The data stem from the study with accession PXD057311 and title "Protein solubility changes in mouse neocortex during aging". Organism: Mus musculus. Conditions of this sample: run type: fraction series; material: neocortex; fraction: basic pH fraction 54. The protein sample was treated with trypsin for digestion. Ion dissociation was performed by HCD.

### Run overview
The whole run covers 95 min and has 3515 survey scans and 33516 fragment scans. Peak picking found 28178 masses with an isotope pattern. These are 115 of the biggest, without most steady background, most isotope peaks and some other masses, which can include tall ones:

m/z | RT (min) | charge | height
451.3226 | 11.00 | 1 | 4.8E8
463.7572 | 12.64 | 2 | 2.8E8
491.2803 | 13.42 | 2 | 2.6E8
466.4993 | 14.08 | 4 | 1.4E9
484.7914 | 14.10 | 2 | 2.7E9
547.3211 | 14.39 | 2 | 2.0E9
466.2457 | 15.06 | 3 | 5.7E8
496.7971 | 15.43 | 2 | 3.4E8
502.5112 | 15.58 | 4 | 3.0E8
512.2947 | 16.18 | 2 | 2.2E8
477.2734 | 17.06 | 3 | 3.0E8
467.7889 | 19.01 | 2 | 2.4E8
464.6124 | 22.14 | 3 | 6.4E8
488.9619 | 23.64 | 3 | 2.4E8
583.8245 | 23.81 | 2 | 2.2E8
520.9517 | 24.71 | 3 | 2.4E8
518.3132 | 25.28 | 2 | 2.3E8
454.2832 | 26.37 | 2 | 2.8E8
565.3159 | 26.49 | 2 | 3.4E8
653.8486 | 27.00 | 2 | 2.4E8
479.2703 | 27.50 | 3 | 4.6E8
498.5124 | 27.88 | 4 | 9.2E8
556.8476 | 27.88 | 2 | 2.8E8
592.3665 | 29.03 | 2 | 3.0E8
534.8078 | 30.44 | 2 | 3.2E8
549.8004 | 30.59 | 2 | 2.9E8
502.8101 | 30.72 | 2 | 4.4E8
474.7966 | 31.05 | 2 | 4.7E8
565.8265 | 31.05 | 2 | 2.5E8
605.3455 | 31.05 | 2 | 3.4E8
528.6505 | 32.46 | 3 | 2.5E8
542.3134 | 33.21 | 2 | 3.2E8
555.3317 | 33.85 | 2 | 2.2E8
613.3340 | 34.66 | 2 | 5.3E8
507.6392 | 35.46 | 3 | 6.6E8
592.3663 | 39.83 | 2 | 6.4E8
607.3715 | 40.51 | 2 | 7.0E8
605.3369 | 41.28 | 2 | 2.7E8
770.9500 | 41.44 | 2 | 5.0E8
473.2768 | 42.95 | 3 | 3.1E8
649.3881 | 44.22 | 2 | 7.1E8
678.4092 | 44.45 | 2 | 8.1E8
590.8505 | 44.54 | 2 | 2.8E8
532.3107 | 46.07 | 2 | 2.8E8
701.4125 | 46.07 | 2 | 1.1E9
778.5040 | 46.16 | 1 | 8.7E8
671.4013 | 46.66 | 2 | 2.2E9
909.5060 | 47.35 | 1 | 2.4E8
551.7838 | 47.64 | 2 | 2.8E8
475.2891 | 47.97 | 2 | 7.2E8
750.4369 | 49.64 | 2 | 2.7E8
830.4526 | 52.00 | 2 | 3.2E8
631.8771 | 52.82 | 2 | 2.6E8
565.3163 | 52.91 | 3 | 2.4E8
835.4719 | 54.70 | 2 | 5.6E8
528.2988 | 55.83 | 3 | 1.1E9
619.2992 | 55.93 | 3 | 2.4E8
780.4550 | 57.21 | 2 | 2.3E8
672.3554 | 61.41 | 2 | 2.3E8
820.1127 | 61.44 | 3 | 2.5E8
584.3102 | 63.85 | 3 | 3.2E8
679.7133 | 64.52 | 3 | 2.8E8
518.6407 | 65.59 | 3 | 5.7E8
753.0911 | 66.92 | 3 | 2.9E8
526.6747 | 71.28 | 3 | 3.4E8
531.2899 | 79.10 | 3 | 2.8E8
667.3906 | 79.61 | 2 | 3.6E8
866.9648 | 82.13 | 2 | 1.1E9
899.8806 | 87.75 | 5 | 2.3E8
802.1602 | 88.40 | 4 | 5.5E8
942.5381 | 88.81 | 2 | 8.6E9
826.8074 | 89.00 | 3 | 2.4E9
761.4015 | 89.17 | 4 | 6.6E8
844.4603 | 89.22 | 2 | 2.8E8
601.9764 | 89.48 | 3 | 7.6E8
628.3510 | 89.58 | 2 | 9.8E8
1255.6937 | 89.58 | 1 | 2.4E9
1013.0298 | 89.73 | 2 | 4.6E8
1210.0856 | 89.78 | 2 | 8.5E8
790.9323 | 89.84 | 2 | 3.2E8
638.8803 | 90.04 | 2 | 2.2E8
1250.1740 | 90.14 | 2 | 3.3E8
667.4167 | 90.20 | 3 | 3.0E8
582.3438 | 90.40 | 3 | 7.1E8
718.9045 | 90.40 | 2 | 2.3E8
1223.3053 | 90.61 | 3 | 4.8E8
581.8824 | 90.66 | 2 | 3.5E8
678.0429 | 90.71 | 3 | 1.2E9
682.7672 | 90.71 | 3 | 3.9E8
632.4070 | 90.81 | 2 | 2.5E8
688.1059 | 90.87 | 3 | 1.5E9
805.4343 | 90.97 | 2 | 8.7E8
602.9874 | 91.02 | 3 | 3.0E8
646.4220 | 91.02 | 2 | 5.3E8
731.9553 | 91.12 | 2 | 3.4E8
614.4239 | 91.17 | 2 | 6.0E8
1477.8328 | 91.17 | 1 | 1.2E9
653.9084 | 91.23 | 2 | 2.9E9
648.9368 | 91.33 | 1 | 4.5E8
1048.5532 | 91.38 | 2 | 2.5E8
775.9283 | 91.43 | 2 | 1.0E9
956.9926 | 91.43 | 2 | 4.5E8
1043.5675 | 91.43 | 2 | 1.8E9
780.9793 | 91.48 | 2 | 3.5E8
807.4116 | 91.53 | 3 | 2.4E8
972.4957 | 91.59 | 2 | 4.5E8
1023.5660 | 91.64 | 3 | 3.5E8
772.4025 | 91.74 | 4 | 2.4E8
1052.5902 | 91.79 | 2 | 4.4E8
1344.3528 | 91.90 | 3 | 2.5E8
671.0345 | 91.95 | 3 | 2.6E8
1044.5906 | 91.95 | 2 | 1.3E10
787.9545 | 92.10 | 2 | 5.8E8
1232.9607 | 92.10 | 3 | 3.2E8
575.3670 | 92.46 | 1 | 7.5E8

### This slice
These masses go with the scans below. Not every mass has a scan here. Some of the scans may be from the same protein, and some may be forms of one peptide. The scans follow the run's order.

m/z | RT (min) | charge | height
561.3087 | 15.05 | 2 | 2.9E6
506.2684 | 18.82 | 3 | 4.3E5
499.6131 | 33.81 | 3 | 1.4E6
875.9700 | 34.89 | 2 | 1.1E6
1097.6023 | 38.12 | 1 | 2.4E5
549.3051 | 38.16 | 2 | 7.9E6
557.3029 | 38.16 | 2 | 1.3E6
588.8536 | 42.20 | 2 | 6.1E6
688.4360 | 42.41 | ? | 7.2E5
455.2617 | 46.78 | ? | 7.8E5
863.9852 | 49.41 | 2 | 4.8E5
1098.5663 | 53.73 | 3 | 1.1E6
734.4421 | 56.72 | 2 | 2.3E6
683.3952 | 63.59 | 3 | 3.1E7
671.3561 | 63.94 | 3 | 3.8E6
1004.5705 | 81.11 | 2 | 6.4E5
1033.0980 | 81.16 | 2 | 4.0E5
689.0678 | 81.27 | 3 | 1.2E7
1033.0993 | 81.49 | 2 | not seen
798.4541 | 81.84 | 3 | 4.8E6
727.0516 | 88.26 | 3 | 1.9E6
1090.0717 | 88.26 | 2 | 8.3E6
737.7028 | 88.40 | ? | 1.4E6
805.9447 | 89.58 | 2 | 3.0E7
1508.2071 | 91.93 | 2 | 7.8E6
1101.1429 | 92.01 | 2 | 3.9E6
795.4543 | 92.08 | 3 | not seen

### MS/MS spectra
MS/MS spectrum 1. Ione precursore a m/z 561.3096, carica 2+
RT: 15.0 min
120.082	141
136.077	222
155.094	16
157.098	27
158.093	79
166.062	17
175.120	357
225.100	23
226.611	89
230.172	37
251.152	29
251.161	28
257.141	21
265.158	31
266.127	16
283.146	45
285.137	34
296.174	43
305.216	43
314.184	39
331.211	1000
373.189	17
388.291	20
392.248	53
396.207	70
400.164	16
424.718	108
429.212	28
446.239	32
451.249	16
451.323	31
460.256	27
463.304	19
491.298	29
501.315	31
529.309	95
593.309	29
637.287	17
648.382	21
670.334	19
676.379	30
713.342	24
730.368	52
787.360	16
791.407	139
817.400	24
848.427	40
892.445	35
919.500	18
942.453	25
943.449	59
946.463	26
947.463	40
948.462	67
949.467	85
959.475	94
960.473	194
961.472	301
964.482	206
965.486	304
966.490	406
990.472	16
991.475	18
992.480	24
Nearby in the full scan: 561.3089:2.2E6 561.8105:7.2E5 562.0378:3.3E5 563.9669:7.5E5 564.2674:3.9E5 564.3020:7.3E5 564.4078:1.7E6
Fragment matches:
- y1, 175.120
- y3, 331.211
- y4, 446.239
- y5, 593.309
- y6, 730.368
- b1, 392.248
- b2, 529.309
- b3, 676.379
- b4, 791.407
- b4++, 396.207
- b5, 848.427
- b5++, 424.718
- y1-NH3, 158.093
- y3-NH3, 314.184
- y4-NH3, 429.212
- y6-NH3, 713.342
- a2, 501.315
- a3, 648.382
- int(GV), 157.098
- int(HF-CO), 257.141
- int(HF), 285.137
- int(HFD), 400.164
- immonium F, 120.082
- tag ion, 305.216
Putative peptide: [TMTpro]-SHFDGVR [99%]

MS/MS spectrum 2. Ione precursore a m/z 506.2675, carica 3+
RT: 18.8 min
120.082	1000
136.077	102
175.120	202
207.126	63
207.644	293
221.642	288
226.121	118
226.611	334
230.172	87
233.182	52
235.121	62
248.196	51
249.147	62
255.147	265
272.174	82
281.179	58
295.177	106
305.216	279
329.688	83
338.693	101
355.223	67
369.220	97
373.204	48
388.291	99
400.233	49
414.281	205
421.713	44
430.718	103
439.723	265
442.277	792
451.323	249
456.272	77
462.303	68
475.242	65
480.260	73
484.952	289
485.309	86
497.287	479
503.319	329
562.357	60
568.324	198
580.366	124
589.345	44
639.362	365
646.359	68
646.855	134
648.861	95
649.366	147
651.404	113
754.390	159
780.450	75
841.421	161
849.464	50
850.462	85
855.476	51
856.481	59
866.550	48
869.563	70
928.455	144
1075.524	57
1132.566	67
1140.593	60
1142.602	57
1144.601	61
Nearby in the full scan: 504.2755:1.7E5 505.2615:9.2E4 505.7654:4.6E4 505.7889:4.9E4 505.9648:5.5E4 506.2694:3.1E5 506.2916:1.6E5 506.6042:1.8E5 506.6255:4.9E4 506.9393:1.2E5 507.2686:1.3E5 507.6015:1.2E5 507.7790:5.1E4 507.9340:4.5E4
Fragment matches:
- y1, 175.120
- y2, 272.174
- y3, 400.233
- y4, 497.287
- y4++, 249.147
- y5, 568.324
- y6, 639.362
- y7, 754.390
- y8, 841.421
- y9, 928.455
- y10, 1075.524
- b1, 442.277
- b1++, 221.642
- b2, 589.345
- b2++, 295.177
- b3++, 338.693
- b5++, 439.723
- b6++, 475.242
- y2-NH3, 255.147
- y4-NH3, 480.260
- b3-H2O++, 329.688
- b4-H2O++, 373.204
- b5-H2O++, 430.718
- a1, 414.281
- int(PQ), 226.121
- immonium F, 120.082
- tag ion, 305.216
Putative peptide: [TMTpro]-HFSSDAAPQPR [99%]

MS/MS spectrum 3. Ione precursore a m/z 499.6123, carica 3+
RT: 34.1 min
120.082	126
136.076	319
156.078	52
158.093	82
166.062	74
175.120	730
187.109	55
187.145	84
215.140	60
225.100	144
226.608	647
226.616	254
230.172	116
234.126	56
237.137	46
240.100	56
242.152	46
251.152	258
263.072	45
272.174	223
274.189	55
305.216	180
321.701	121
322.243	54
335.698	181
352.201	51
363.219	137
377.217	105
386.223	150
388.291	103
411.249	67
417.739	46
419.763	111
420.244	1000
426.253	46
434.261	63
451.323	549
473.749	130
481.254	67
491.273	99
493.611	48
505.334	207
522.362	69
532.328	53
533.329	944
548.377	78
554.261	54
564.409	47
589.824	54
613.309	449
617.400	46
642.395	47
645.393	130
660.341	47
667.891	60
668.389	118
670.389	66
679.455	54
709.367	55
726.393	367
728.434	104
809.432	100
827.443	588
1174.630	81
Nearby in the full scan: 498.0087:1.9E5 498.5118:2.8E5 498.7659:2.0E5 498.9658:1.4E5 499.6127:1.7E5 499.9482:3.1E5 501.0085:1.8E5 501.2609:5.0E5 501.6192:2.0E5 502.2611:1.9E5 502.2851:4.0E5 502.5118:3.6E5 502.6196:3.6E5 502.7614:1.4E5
Fragment matches:
- y1, 175.120
- y2, 274.189
- y3, 411.249
- y5, 613.309
- y6, 726.393
- y7, 827.443
- b1, 420.244
- b2, 533.329
- b3, 670.389
- b3++, 335.698
- b4++, 386.223
- y1-NH3, 158.093
- y4-NH3, 481.254
- y6-NH3, 709.367
- y7-H2O, 809.432
- y8-H2O++, 473.749
- b4-H2O++, 377.217
- b6-H2O++, 491.273
- a2, 505.334
- a3, 642.395
- precursor-H2O+++, 493.611
- int(TL-CO), 187.145
- int(TL), 215.140
- int(SH), 225.100
- int(HV), 237.137
- int(LH), 251.152
- int(LHT), 352.201
- tag ion, 305.216
Putative peptide: [TMTpro]-DLHTLDSHVR [99%]

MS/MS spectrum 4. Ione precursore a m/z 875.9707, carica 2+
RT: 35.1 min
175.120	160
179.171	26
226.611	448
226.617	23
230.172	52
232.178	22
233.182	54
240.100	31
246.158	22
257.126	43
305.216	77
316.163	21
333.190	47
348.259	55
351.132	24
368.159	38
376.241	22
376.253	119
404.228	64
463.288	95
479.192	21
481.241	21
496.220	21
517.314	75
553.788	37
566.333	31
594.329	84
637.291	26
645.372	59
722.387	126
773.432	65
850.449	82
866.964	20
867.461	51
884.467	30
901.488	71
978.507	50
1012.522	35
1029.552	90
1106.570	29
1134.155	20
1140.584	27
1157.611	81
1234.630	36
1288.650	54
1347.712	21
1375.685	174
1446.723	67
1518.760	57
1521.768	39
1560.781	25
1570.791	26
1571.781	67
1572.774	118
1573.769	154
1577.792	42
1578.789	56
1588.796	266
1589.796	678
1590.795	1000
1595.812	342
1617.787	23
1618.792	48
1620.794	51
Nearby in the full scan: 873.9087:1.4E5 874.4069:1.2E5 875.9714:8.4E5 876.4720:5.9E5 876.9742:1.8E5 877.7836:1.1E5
Fragment matches:
- y1, 175.120
- y2, 246.158
- y3, 333.190
- y4, 404.228
- y5, 517.314
- y6, 645.372
- y7, 773.432
- y8, 901.488
- y9, 1029.552
- y10, 1157.611
- y11, 1288.650
- y12, 1375.685
- b1, 376.253
- b2, 463.288
- b3, 594.329
- b4, 722.387
- b5, 850.449
- b6, 978.507
- b7, 1106.570
- b8, 1234.630
- b9, 1347.712
- y3-NH3, 316.163
- y8-NH3, 884.467
- y9-NH3, 1012.522
- y10-NH3, 1140.584
- a1, 348.259
- a3, 566.333
- precursor-H2O++, 866.964
- precursor-NH3++, 867.461
- tag ion, 305.216
Putative peptide: [TMTpro]-ASMQQQQQLASAR [99%]

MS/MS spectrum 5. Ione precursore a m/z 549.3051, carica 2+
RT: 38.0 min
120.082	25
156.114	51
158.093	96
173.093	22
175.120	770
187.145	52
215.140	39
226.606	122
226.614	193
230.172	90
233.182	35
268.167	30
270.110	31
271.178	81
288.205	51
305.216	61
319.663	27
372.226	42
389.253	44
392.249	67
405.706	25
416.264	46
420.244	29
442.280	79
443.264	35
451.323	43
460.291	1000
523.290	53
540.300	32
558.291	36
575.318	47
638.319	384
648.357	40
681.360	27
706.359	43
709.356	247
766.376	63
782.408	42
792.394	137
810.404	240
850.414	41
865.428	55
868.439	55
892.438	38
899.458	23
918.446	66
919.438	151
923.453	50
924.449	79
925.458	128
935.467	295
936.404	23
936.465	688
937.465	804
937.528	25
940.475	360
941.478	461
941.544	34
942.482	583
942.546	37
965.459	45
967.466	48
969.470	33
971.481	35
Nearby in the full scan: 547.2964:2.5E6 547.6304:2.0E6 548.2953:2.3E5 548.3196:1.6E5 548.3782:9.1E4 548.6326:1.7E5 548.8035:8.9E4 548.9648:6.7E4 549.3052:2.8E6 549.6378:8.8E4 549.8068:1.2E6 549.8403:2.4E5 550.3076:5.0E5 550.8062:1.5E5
Fragment matches:
- y1, 175.120
- y2, 288.205
- y3, 389.253
- y4, 460.291
- y5, 575.318
- y6, 706.359
- b1, 392.249
- b2, 523.290
- b3, 638.319
- b4, 709.356
- b5, 810.404
- y1-NH3, 158.093
- y2-NH3, 271.178
- y3-NH3, 372.226
- y4-H2O, 442.280
- y4-NH3, 443.264
- y5-NH3, 558.291
- b5-H2O, 792.394
- a4, 681.360
- a5, 782.408
- precursor-H2O++, 540.300
- tag ion, 305.216
Putative peptide: [TMTpro]-SMDATLR [99%]

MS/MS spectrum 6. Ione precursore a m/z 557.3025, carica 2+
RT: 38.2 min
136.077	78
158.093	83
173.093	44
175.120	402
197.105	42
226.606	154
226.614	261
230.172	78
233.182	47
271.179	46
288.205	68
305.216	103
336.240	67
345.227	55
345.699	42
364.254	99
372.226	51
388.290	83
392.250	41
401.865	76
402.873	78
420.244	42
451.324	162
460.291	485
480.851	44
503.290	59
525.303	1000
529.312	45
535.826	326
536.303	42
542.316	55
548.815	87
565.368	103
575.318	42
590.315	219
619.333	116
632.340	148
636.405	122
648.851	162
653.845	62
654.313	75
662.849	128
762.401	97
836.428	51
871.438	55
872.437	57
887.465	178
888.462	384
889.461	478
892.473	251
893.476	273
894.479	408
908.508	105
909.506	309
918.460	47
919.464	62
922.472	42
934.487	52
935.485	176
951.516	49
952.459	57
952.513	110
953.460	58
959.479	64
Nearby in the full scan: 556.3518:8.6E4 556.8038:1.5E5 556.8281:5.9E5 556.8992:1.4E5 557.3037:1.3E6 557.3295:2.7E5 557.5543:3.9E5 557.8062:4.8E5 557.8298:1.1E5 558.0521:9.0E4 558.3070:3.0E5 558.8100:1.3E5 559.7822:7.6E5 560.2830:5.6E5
Relative to scan 5, this peptide measures about 15.99 Da heavier. Shared peaks include scan 5's b1, y1, y2, y4 and y5. Shifted by that mass: that scan's b3 to 654.313.
Fragment matches:
- y1, 175.120
- y2, 288.205
- y4, 460.291
- y5, 575.318
- b1, 392.250
- b3, 654.313
- y1-NH3, 158.093
- y2-NH3, 271.179
- y3-NH3, 372.226
- b3-CH4SO, 590.315
- b5-CH4SO, 762.401
- a1, 364.254
- precursor-CH4SO++, 525.303
- tag ion, 305.216
Putative peptide: [TMTpro]-SM[Oxidation]DATLR [99%]

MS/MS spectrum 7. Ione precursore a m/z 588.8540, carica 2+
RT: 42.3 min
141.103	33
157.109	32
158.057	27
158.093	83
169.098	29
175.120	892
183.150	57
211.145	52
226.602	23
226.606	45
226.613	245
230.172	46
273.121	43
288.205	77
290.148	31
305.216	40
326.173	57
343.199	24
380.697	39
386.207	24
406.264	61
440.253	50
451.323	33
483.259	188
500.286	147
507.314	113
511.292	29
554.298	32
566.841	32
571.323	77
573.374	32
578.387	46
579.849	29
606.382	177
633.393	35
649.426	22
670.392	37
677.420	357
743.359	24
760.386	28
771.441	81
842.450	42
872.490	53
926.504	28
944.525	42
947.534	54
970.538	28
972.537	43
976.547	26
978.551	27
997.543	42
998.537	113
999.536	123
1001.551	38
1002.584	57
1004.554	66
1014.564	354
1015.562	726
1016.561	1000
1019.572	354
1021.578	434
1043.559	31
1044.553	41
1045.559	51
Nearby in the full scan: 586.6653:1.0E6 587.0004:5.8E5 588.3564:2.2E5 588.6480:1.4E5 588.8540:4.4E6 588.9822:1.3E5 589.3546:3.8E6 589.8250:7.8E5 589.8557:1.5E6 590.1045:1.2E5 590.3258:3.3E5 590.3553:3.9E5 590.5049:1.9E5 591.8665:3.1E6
Fragment matches:
- y1, 175.120
- y2, 290.148
- y4, 500.286
- y5, 571.323
- y6, 670.392
- y7, 771.441
- b1, 406.264
- b2, 507.314
- b3, 606.382
- b4, 677.420
- b7, 1002.584
- y1-H2O, 157.109
- y1-NH3, 158.093
- y2-NH3, 273.121
- y3-NH3, 386.207
- y4-NH3, 483.259
- y5-NH3, 554.298
- a3, 578.387
- a4, 649.426
- precursor-H2O++, 579.849
- int(PLD), 326.173
- tag ion, 305.216
Putative peptide: [TMTpro]-TTVAPLDR [99%]

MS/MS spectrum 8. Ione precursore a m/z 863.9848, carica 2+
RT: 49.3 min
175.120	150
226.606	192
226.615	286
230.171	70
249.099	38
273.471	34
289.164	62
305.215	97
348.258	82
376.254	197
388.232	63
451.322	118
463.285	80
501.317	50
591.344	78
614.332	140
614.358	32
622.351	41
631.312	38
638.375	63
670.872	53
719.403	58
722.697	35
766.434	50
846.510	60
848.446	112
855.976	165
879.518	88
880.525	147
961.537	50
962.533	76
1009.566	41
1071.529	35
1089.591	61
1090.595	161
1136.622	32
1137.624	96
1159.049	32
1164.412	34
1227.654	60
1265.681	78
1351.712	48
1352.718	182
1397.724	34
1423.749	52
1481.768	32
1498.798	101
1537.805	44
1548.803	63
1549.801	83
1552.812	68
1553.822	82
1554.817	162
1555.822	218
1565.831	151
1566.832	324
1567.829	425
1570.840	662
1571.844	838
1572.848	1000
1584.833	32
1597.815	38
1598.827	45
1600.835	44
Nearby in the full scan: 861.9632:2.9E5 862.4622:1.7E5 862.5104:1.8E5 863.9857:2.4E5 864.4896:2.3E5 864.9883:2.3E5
Fragment matches:
- y1, 175.120
- y2, 289.164
- y3, 388.232
- y4, 501.317
- y5, 638.375
- y6, 766.434
- y7, 879.518
- y9, 1136.622
- y11, 1351.712
- b1, 376.254
- b2, 463.285
- b3, 591.344
- b4, 719.403
- b5, 848.446
- b6, 961.537
- b7, 1089.591
- a1, 348.258
- tag ion, 305.215
Putative peptide: [TMTpro]-ASQQEIQHIVNR [99%]

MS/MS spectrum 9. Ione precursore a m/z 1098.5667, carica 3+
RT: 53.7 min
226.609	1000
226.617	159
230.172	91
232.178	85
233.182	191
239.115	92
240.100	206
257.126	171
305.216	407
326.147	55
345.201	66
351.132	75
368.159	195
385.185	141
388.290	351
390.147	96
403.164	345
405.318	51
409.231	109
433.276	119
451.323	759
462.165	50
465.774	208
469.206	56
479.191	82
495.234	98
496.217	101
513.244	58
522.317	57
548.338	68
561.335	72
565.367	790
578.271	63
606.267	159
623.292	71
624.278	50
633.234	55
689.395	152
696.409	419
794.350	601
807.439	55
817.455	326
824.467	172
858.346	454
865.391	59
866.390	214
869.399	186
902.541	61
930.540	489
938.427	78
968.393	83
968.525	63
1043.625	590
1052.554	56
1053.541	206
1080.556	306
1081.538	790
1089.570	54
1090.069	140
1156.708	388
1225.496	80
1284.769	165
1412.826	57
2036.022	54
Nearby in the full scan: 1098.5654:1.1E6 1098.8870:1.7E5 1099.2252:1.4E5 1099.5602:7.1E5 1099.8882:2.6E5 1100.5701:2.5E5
Fragment matches:
- y3, 390.147
- b1, 433.276
- b2, 561.335
- b3, 689.395
- b4, 817.455
- b5, 930.540
- b6, 1043.625
- b7, 1156.708
- b8, 1284.769
- b9, 1412.826
- y3-CH4SO, 326.147
- y8-NH3, 968.393
- a5, 902.541
- tag ion, 305.216
Putative peptide: [TMTpro]-QQQQLLIQQQQQQQQQQPQQNHM[Oxidation]S [90%]

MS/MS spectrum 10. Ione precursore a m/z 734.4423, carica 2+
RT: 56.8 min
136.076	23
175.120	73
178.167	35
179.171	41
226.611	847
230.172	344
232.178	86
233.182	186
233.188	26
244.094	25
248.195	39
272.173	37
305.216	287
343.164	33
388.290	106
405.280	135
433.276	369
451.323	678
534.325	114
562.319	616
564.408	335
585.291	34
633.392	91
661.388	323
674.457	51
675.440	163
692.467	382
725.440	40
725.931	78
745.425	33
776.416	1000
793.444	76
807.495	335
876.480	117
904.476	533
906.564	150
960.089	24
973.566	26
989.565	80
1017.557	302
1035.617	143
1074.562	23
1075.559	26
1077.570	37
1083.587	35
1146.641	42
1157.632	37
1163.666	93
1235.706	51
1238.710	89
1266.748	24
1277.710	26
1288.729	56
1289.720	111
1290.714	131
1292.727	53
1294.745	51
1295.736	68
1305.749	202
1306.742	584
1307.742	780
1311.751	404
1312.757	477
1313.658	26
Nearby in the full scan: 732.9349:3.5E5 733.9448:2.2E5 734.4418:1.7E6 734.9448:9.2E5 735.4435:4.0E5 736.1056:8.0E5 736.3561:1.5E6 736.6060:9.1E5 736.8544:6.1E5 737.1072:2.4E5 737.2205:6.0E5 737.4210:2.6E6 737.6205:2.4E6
Fragment matches:
- y1, 451.323
- y2, 564.408
- y3, 692.467
- y4, 807.495
- y5, 906.564
- y6, 1035.617
- b1, 433.276
- b2, 562.319
- b3, 661.388
- b4, 776.416
- b5, 904.476
- b6, 1017.557
- y3-H2O, 674.457
- y3-NH3, 675.440
- a1, 405.280
- a2, 534.325
- a3, 633.392
- a5, 876.480
- a6, 989.565
- precursor-H2O++, 725.440
- precursor-NH3++, 725.931
- int(DQ), 244.094
- int(VDQ), 343.164
- tag ion, 305.216
Putative peptide: [TMTpro]-QEVDQLK[TMTpro] [99%]

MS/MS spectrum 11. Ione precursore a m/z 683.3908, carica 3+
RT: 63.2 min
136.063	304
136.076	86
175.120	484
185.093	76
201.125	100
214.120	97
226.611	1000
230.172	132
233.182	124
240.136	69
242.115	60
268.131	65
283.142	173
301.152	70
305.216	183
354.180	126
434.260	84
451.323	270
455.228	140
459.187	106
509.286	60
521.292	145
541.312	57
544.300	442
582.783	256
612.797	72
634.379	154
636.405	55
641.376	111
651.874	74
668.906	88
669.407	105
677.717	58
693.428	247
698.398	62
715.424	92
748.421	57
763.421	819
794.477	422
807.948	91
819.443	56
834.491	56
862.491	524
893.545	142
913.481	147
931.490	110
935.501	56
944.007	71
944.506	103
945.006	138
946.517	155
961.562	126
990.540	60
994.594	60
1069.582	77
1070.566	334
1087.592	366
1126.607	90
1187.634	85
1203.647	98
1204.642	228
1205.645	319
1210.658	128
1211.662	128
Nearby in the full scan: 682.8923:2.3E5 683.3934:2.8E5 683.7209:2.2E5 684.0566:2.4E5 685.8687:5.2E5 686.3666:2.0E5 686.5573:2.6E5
Fragment matches:
- y1, 175.120
- y6, 715.424
- y9, 990.540
- y10, 1087.592
- y10++, 544.300
- y15++, 807.948
- b1, 434.260
- b2, 521.292
- b3, 634.379
- b4, 763.421
- b5, 862.491
- b6, 961.562
- y6-NH3, 698.398
- y10-H2O, 1069.582
- y10-NH3, 1070.566
- a5, 834.491
- precursor-NH3+++, 677.717
- int(PTSVR), 541.312
- tag ion, 305.216
Putative peptide: [TMTpro]-ESLEVVPSTSPTSVRR [90%]

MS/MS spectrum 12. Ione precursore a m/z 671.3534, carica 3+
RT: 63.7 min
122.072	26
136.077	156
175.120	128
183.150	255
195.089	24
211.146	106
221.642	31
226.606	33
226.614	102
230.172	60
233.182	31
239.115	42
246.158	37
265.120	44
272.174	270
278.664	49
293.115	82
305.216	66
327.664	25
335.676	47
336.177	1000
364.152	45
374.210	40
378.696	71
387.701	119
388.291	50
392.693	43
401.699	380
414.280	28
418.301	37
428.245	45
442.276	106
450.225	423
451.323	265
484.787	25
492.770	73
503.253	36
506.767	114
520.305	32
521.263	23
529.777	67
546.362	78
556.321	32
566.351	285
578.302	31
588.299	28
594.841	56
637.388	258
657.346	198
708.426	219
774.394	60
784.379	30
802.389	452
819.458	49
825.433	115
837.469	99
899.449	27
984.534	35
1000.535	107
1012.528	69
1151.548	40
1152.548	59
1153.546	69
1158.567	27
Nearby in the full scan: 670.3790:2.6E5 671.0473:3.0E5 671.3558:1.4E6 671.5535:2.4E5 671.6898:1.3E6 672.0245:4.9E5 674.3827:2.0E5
Fragment matches:
- y1, 451.323
- y2, 566.351
- y3, 637.388
- y4, 708.426
- y5, 837.469
- y6, 1000.535
- b1, 442.276
- b1++, 221.642
- b2, 556.321
- b2++, 278.664
- b3++, 336.177
- b4, 802.389
- b4++, 401.699
- b5, 899.449
- b5++, 450.225
- b6, 1012.528
- b6++, 506.767
- b7++, 588.299
- y5-H2O, 819.458
- b3-NH3++, 327.664
- b4-H2O, 784.379
- b4-H2O++, 392.693
- b7-NH3, 1158.567
- a1, 414.280
- a4, 774.394
- a6, 984.534
- int(PI-CO), 183.150
- int(PI), 211.146
- int(YE-CO), 265.120
- int(YE), 293.115
- int(YEA), 364.152
- int(PIY), 374.210
- int(PIYE), 503.253
- immonium Y, 136.077
- tag ion, 305.216
Putative peptide: [TMTpro]-HNDMPIYEAADK[TMTpro] [99%]

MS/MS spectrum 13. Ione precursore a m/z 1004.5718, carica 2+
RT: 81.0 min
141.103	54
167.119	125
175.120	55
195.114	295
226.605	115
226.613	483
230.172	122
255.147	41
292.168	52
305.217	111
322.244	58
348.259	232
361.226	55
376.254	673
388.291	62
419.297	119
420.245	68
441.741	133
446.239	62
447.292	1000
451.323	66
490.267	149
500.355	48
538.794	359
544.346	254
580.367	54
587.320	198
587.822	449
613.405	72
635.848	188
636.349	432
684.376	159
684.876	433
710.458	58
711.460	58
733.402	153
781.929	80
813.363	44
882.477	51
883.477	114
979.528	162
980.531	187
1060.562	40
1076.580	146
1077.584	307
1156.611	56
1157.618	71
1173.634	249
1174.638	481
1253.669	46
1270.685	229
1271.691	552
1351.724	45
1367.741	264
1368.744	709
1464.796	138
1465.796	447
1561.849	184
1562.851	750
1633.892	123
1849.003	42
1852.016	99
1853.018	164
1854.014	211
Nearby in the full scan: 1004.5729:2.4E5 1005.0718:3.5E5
Fragment matches:
- y1, 175.120
- y4, 446.239
- y8, 882.477
- y8++, 441.741
- y9, 979.528
- y9++, 490.267
- y10, 1076.580
- y10++, 538.794
- y11, 1173.634
- y11++, 587.320
- y12, 1270.685
- y12++, 635.848
- y13, 1367.741
- y13++, 684.376
- y14, 1464.796
- y15, 1561.849
- b1, 376.254
- b2, 447.292
- b3, 544.346
- y2-NH3, 255.147
- y11-NH3, 1156.611
- y12-NH3, 1253.669
- a1, 348.259
- a2, 419.297
- int(PPP), 292.168
- tag ion, 305.217
- y9 isotope, 980.531
- y11-NH3 isotope, 1157.618
Putative peptide: [TMTpro]-AAPPPPPPPPPLESSPR [99%]

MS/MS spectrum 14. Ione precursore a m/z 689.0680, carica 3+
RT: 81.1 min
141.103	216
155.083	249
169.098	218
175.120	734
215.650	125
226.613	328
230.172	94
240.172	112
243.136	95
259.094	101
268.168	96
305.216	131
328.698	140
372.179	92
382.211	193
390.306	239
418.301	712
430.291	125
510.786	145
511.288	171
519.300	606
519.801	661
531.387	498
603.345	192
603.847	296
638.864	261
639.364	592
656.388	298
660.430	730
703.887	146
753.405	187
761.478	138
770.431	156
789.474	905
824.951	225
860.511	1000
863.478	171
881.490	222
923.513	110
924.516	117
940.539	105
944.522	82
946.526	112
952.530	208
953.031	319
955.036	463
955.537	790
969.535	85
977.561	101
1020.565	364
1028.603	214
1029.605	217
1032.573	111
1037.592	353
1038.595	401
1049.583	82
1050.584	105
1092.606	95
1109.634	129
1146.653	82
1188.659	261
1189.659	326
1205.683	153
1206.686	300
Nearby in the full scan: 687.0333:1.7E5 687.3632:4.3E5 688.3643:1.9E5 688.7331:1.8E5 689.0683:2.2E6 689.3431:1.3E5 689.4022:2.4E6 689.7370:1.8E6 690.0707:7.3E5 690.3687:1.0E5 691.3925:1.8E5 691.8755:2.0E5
Fragment matches:
- y1, 175.120
- y3, 430.291
- y3++, 215.650
- y5, 656.388
- y5++, 328.698
- y6, 770.431
- y8, 940.539
- y9, 1037.592
- y9++, 519.300
- y11, 1205.683
- y11++, 603.345
- y12++, 638.864
- b1, 418.301
- b2, 531.387
- b3, 660.430
- b4, 789.474
- b5, 860.511
- b7, 1028.603
- y5-NH3, 639.364
- y6-NH3, 753.405
- y8-NH3, 923.513
- y9-NH3, 1020.565
- y9-NH3++, 510.786
- y11-NH3, 1188.659
- a1, 390.306
- a4, 761.478
- int(AP-CO), 141.103
- int(PG), 155.083
- int(AP), 169.098
- int(IE), 243.136
- int(EE), 259.094
- int(PGI), 268.168
- int(IEE), 372.179
- int(PGIN), 382.211
- tag ion, 305.216
- y9-NH3++ isotope, 511.288
- y9++ isotope, 519.801
- y8-NH3 isotope, 924.516
- b7 isotope, 1029.605
- y9 isotope, 1038.595
- y11-NH3 isotope, 1189.659
Putative peptide: [TMTpro]-IIEEAPAPGINPEVRR [99%]

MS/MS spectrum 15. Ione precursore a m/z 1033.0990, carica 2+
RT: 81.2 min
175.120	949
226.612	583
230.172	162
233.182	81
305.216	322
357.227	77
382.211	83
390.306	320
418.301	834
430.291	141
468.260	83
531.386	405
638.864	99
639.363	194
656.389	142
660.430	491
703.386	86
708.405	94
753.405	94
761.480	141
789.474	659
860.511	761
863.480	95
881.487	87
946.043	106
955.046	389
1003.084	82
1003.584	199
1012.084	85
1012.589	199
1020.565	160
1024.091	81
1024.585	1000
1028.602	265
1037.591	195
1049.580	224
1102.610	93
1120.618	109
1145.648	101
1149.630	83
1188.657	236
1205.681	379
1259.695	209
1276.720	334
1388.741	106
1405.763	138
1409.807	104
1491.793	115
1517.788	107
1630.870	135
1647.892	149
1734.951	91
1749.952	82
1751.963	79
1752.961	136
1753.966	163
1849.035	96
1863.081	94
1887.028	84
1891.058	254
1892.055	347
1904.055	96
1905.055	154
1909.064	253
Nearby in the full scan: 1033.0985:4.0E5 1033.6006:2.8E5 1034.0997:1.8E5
Same neutral mass as scan 14, at another charge and at about the same time. Recurring here: that scan's b5, b7, y1, y3, y5, y9, y11 and y12++.
Fragment matches:
- y1, 175.120
- y3, 430.291
- y5, 656.389
- y9, 1037.591
- y11, 1205.681
- y12, 1276.720
- y12++, 638.864
- y13, 1405.763
- y13++, 703.386
- y15, 1647.892
- b1, 418.301
- b2, 531.386
- b3, 660.430
- b4, 789.474
- b5, 860.511
- b7, 1028.602
- b11, 1409.807
- b15, 1891.058
- b15++, 946.043
- y5-NH3, 639.363
- y6-NH3, 753.405
- y9-NH3, 1020.565
- y11-NH3, 1188.657
- y12-NH3, 1259.695
- y13-NH3, 1388.741
- y14-NH3, 1517.788
- y15-NH3, 1630.870
- a1, 390.306
- a4, 761.480
- a15, 1863.081
- precursor-H2O++, 1024.091
- precursor-NH3++, 1024.585
- int(PGIN), 382.211
- tag ion, 305.216
- b15 isotope, 1892.055
Putative peptide: [TMTpro]-IIEEAPAPGINPEVRR [99%]

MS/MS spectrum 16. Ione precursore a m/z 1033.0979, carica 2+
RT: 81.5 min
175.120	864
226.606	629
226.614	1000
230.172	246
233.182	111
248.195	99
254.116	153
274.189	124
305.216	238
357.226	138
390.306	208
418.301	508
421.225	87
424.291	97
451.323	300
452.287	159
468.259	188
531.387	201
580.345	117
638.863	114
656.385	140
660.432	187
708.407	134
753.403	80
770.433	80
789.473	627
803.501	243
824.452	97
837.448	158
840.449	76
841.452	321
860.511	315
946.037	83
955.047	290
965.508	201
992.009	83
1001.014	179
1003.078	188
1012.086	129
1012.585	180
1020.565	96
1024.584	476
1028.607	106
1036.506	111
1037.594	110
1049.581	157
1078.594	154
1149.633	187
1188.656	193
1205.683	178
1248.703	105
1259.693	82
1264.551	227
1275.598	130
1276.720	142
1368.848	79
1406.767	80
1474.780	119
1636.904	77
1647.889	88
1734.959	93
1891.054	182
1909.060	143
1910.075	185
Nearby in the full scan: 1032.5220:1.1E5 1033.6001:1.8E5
The same neutral mass as scan 14, in a different charge state and at about the same time. Shared peaks include scan 14's b5, b7, y1, y5, y6, y9, y11 and y12++.
Fragment matches:
- y1, 175.120
- y5, 656.385
- y6, 770.433
- y9, 1037.594
- y11, 1205.683
- y12, 1276.720
- y12++, 638.863
- y15, 1647.889
- y15++, 824.452
- b1, 418.301
- b2, 531.387
- b3, 660.432
- b4, 789.473
- b5, 860.511
- b7, 1028.607
- b14, 1734.959
- b15++, 946.037
- y6-NH3, 753.403
- y9-NH3, 1020.565
- y11-NH3, 1188.656
- y12-NH3, 1259.693
- a1, 390.306
- precursor-NH3++, 1024.584
- tag ion, 305.216
Putative peptide: [TMTpro]-IIEEAPAPGINPEVRR [99%]

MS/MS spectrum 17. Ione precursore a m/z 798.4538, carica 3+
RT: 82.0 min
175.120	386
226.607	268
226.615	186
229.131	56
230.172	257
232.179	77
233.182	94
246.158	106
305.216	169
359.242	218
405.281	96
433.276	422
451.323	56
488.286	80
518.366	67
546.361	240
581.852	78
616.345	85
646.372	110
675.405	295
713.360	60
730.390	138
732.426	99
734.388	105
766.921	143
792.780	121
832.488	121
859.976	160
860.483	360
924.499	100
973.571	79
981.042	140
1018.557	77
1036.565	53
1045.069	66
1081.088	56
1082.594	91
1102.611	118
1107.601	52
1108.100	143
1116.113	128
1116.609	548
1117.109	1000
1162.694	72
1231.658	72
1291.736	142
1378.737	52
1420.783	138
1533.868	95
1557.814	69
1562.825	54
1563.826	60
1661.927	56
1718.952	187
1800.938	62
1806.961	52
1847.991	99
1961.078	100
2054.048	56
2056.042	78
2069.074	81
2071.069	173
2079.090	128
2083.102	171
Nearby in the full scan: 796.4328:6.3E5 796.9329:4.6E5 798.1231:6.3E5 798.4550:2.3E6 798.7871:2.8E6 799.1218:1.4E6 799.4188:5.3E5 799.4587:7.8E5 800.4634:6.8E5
Fragment matches:
- y1, 175.120
- y2, 246.158
- y3, 359.242
- y4, 488.286
- y5, 616.345
- y6, 730.390
- y7, 1162.694
- y7++, 581.852
- y8, 1291.736
- y8++, 646.372
- y9, 1420.783
- y10, 1533.868
- y11, 1661.927
- y12, 1718.952
- y12++, 859.976
- y13, 1847.991
- y13++, 924.499
- y14, 1961.078
- y14++, 981.042
- b1, 433.276
- b2, 546.361
- b3, 675.405
- b4, 732.426
- b5, 860.483
- b6, 973.571
- b7, 1102.611
- b8, 1231.658
- b9++, 832.488
- y2-NH3, 229.131
- y6-NH3, 713.360
- a1, 405.281
- a2, 518.366
- precursor-NH3+++, 792.780
- tag ion, 305.216
Putative peptide: [TMTpro]-QLEGQLEEK[TMTpro]NQELAR [99%]

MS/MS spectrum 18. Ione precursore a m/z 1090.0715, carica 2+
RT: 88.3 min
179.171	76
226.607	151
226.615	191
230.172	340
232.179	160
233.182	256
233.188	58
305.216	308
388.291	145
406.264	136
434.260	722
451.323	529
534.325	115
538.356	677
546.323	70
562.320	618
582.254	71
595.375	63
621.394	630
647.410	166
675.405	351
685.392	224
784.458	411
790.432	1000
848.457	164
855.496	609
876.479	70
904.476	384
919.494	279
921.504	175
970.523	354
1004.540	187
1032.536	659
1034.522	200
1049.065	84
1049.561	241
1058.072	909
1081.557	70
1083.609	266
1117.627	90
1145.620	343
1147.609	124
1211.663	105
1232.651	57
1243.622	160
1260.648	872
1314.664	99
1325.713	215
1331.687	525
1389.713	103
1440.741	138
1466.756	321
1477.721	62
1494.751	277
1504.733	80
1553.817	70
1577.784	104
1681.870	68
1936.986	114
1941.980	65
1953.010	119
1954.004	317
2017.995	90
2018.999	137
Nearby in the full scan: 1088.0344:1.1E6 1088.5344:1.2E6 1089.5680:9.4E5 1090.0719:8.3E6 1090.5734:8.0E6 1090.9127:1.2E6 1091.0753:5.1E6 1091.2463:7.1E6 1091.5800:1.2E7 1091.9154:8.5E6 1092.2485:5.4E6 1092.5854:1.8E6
Fragment matches:
- y1, 451.323
- y2, 538.356
- y3, 685.392
- y4, 848.457
- y5, 919.494
- y6, 1034.522
- y7, 1147.609
- y9, 1389.713
- y10, 1504.733
- b1, 434.260
- b2, 562.320
- b3, 675.405
- b4, 790.432
- b5, 904.476
- b6, 1032.536
- b7, 1145.620
- b8, 1260.648
- b9, 1331.687
- b10, 1494.751
- y3-CH4SO, 621.394
- y4-CH4SO, 784.458
- y5-CH4SO, 855.496
- y6-CH4SO, 970.523
- y7-CH4SO, 1083.609
- y8-CH4SO, 1211.663
- y9-CH4SO, 1325.713
- y10-CH4SO, 1440.741
- y11-CH4SO, 1553.817
- b8-NH3, 1243.622
- b9-NH3, 1314.664
- b10-NH3, 1477.721
- b11-CH4SO, 1577.784
- a1, 406.264
- a2, 534.325
- a3, 647.410
- a5, 876.479
- a6, 1004.540
- a7, 1117.627
- a8, 1232.651
- a10, 1466.756
- precursor-CH4SO++, 1058.072
- precursor-NH3++, 1081.557
- tag ion, 305.216
Putative peptide: [TMTpro]-EQLDNQLDAYM[Oxidation]SK[TMTpro] [99%]

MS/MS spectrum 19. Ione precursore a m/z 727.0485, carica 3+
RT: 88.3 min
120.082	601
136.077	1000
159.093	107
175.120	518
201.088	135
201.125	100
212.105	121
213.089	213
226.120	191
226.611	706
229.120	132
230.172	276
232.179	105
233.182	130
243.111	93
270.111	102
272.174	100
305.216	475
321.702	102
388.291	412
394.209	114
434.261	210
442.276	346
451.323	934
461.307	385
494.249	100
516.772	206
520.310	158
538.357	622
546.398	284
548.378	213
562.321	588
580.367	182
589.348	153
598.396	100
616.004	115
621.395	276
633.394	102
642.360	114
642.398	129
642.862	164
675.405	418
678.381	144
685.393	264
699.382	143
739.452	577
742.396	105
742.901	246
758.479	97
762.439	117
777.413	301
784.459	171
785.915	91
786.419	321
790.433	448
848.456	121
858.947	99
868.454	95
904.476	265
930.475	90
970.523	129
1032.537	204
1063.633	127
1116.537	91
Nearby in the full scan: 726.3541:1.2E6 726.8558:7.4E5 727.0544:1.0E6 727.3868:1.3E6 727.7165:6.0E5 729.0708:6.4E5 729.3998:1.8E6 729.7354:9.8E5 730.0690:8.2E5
The same neutral mass as scan 18, in a different charge state and at about the same time. The peaks in common include that scan's b3, b4, b5, b6, y1, y2, y3 and y4.
Fragment matches:
- y1, 451.323
- y2, 538.357
- y3, 685.393
- y4, 848.456
- b1, 434.261
- b2, 562.321
- b3, 675.405
- b4, 790.433
- b5, 904.476
- b6, 1032.537
- y3-CH4SO, 621.395
- y4-CH4SO, 784.459
- y6-CH4SO, 970.523
- a4, 762.439
- immonium Y, 136.077
- tag ion, 305.216
Putative peptide: [TMTpro]-EQLDNQLDAYM[Oxidation]SK[TMTpro] [99%]

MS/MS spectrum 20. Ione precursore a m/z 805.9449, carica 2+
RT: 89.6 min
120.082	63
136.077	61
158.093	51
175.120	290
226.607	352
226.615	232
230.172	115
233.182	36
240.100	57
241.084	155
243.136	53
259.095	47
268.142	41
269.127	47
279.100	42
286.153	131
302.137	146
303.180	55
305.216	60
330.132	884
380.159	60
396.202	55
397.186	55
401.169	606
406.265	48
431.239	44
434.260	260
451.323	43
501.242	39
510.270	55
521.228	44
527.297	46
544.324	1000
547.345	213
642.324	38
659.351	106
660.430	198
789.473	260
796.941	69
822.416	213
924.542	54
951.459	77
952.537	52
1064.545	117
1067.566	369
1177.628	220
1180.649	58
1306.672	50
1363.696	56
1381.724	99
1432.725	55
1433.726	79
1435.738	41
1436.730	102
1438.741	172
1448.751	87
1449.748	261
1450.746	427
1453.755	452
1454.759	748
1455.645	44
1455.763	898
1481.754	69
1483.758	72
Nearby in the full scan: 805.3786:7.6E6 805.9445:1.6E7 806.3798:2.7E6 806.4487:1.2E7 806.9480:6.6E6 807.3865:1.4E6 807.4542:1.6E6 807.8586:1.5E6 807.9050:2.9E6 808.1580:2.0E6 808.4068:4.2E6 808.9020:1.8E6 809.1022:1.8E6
Fragment matches:
- y1, 175.120
- y2, 303.180
- y3, 431.239
- y4, 544.324
- y5, 659.351
- y6, 822.416
- y7, 951.459
- y8, 1064.545
- y9, 1177.628
- b1, 434.260
- b2, 547.345
- b3, 660.430
- b4, 789.473
- b5, 952.537
- b6, 1067.566
- b7, 1180.649
- y1-NH3, 158.093
- y2-NH3, 286.153
- y4-NH3, 527.297
- y5-NH3, 642.324
- a1, 406.265
- a5, 924.542
- precursor-H2O++, 796.941
- int(LEYD), 521.228
- immonium Y, 136.077
- tag ion, 305.216
Putative peptide: [TMTpro]-ELLEYDLQQR [99%]

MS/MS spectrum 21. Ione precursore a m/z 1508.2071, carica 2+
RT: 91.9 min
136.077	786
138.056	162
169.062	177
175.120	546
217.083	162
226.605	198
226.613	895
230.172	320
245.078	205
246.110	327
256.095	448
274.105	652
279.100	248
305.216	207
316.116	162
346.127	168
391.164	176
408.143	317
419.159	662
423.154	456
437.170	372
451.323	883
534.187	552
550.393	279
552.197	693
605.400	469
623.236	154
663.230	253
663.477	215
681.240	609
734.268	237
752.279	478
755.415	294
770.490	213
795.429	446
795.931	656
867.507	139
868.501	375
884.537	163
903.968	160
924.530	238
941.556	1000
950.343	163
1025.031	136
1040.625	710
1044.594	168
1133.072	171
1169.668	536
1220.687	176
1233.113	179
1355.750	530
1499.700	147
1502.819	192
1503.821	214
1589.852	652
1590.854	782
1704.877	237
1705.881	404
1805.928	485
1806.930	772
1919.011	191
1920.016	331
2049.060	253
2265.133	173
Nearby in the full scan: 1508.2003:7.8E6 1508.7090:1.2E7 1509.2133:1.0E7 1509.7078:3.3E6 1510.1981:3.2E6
Fragment matches:
- y1, 175.120
- y3, 770.490
- y4, 884.537
- y5, 941.556
- y6, 1040.625
- y7, 1169.668
- y8, 1355.750
- y9, 1502.819
- y10, 1589.852
- y11, 1704.877
- y12, 1805.928
- y13, 1919.011
- b3, 274.105
- b4, 437.170
- b5, 552.197
- b6, 681.240
- b7, 752.279
- y4-NH3, 867.507
- y5-NH3, 924.530
- b2-H2O, 169.062
- b3-H2O, 256.095
- b4-H2O, 419.159
- b5-H2O, 534.187
- b6-H2O, 663.230
- b7-H2O, 734.268
- b9-H2O, 950.343
- a3, 246.110
- precursor-NH3++, 1499.700
- int(SE), 217.083
- int(DE), 245.078
- int(YD), 279.100
- int(DEA), 316.116
- int(SEE), 346.127
- int(YDE), 408.143
- int(GSYD), 423.154
- immonium Y, 136.077
- tag ion, 305.216
- y9 isotope, 1503.821
- y10 isotope, 1590.854
- y11 isotope, 1705.881
- y12 isotope, 1806.930
- y13 isotope, 1920.016
Putative peptide: [Acetyl]-SGSYDEASEEITDSFWEVGNYK[TMTpro]R [99%]

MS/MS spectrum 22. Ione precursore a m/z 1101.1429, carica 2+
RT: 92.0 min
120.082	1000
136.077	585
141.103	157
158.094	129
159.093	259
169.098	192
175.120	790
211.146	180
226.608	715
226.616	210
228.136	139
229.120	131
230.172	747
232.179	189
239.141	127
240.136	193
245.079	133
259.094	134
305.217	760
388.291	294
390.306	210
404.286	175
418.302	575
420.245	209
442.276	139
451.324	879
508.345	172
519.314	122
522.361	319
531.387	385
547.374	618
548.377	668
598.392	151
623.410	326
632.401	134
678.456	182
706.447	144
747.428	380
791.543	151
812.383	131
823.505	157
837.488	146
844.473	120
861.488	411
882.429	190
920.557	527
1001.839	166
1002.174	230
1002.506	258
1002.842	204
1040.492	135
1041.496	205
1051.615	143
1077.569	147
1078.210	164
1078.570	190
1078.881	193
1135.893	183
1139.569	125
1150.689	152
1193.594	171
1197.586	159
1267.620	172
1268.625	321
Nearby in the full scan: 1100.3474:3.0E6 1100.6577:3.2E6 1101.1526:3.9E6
Fragment matches:
- y1, 451.324
- y2, 598.392
- y4, 823.505
- y5, 920.557
- b1, 418.302
- b2, 531.387
- b7, 1051.615
- b8, 1150.689
- a1, 390.306
- immonium F, 120.082
- tag ion, 305.217
Putative peptide: [TMTpro]-ILTNFTGVMPPQFK[TMTpro] [99%]

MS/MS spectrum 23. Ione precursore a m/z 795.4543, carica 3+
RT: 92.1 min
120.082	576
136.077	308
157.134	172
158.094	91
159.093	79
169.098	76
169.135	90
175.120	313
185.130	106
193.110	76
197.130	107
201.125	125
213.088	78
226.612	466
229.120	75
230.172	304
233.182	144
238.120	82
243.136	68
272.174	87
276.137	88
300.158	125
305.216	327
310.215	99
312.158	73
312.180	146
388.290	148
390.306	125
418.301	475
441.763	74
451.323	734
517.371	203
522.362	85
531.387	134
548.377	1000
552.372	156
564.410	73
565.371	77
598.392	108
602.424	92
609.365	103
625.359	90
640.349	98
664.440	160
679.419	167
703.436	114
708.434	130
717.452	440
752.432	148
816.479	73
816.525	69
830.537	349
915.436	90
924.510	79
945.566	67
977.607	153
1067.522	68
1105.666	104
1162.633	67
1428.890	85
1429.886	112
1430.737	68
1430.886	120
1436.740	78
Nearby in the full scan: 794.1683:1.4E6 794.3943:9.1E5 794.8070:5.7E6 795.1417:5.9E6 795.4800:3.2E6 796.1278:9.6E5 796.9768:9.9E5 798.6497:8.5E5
Fragment matches:
- y1, 451.323
- y2, 548.377
- y3, 679.419
- y4, 816.479
- y8++, 640.349
- b1, 418.301
- b2, 531.387
- b3, 602.424
- b4, 717.452
- b5, 830.537
- b6, 977.607
- b7, 1105.666
- a1, 390.306
- int(IA-CO), 157.134
- int(IA), 185.130
- int(DI-CO), 201.125
- int(DI), 229.120
- int(FQ), 276.137
- int(IAD), 300.158
- immonium F, 120.082
- immonium Y, 136.077
- tag ion, 305.216
Putative peptide: [TMTpro]-IIADIFQYTAQHMPK[TMTpro] [99%]

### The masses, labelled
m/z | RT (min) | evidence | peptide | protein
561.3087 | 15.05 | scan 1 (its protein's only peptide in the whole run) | [TMTpro]-SHFDGVR | Strn3 (rests on one peptide)
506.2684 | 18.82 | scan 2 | [TMTpro]-HFSSDAAPQPR | Ubr4
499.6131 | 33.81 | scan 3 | [TMTpro]-DLHTLDSHVR | Ubr4
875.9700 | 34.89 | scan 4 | [TMTpro]-ASMQQQQQLASAR | Chtop
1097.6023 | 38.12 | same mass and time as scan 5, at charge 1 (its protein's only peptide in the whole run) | [TMTpro]-SMDATLR | Chmp1b2 (rests on one peptide)
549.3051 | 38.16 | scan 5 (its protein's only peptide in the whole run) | [TMTpro]-SMDATLR | Chmp1b2 (rests on one peptide)
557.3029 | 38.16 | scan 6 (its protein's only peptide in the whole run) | [TMTpro]-SM[Oxidation]DATLR | Chmp1b2 (rests on one peptide)
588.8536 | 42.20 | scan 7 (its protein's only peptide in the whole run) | [TMTpro]-TTVAPLDR | Slc25a16 (rests on one peptide)
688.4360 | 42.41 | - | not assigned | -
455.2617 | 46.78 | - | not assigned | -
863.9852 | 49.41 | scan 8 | [TMTpro]-ASQQEIQHIVNR | Cnot1
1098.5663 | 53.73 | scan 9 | [TMTpro]-QQQQLLIQQQQQQQQQQPQQNHM[Oxidation]S | Lin7a
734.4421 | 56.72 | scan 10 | [TMTpro]-QEVDQLK[TMTpro] | Ppfia4
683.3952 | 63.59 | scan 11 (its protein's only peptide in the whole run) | [TMTpro]-ESLEVVPSTSPTSVRR | Ankrd34c (rests on one peptide)
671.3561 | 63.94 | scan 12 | [TMTpro]-HNDMPIYEAADK[TMTpro] | Ubr4
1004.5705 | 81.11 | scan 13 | [TMTpro]-AAPPPPPPPPPLESSPR | Ubr4
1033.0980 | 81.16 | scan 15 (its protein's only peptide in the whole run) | [TMTpro]-IIEEAPAPGINPEVRR | Mccc1 (rests on one peptide)
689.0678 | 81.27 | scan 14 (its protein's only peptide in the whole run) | [TMTpro]-IIEEAPAPGINPEVRR | Mccc1 (rests on one peptide)
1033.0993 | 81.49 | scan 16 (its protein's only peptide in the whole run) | [TMTpro]-IIEEAPAPGINPEVRR | Mccc1 (rests on one peptide)
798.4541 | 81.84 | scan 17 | [TMTpro]-QLEGQLEEK[TMTpro]NQELAR | Ppfia4
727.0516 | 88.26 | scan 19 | [TMTpro]-EQLDNQLDAYM[Oxidation]SK[TMTpro] | Chtop
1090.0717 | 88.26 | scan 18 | [TMTpro]-EQLDNQLDAYM[Oxidation]SK[TMTpro] | Chtop
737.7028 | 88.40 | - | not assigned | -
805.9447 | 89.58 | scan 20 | [TMTpro]-ELLEYDLQQR | Ubr4
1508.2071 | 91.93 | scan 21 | [Acetyl]-SGSYDEASEEITDSFWEVGNYK[TMTpro]R | Pacsin1
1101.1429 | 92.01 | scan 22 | [TMTpro]-ILTNFTGVMPPQFK[TMTpro] | Cnot1
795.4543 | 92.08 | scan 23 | [TMTpro]-IIADIFQYTAQHMPK[TMTpro] | Mmut

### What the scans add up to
- Scans 2, 3, 12, 13 and 20: 5 peptides of E3 ubiquitin-protein ligase UBR4 (Ubr4, A2AN08). These scans cover residues 606-622, 921-931, 3226-3235, 3824-3833 and 5126-5137 of its 5180 residues.
- Scans 4, 18 and 19: 2 peptides of Chromatin target of PRMT1 protein (Chtop, Q9CY57). These scans cover residues 39-51 and 215-227 of its 249 residues.
- Scans 8 and 22: 2 peptides of CCR4-NOT transcription complex subunit 1 (Cnot1, Q6ZQ08). These scans cover residues 27-38 and 2163-2176 of its 2375 residues.
- Scans 10 and 17: 2 peptides of Liprin-alpha 4 (Ppfia4, B8QI36). These scans cover residues 394-408 and 464-470 of its 1187 residues.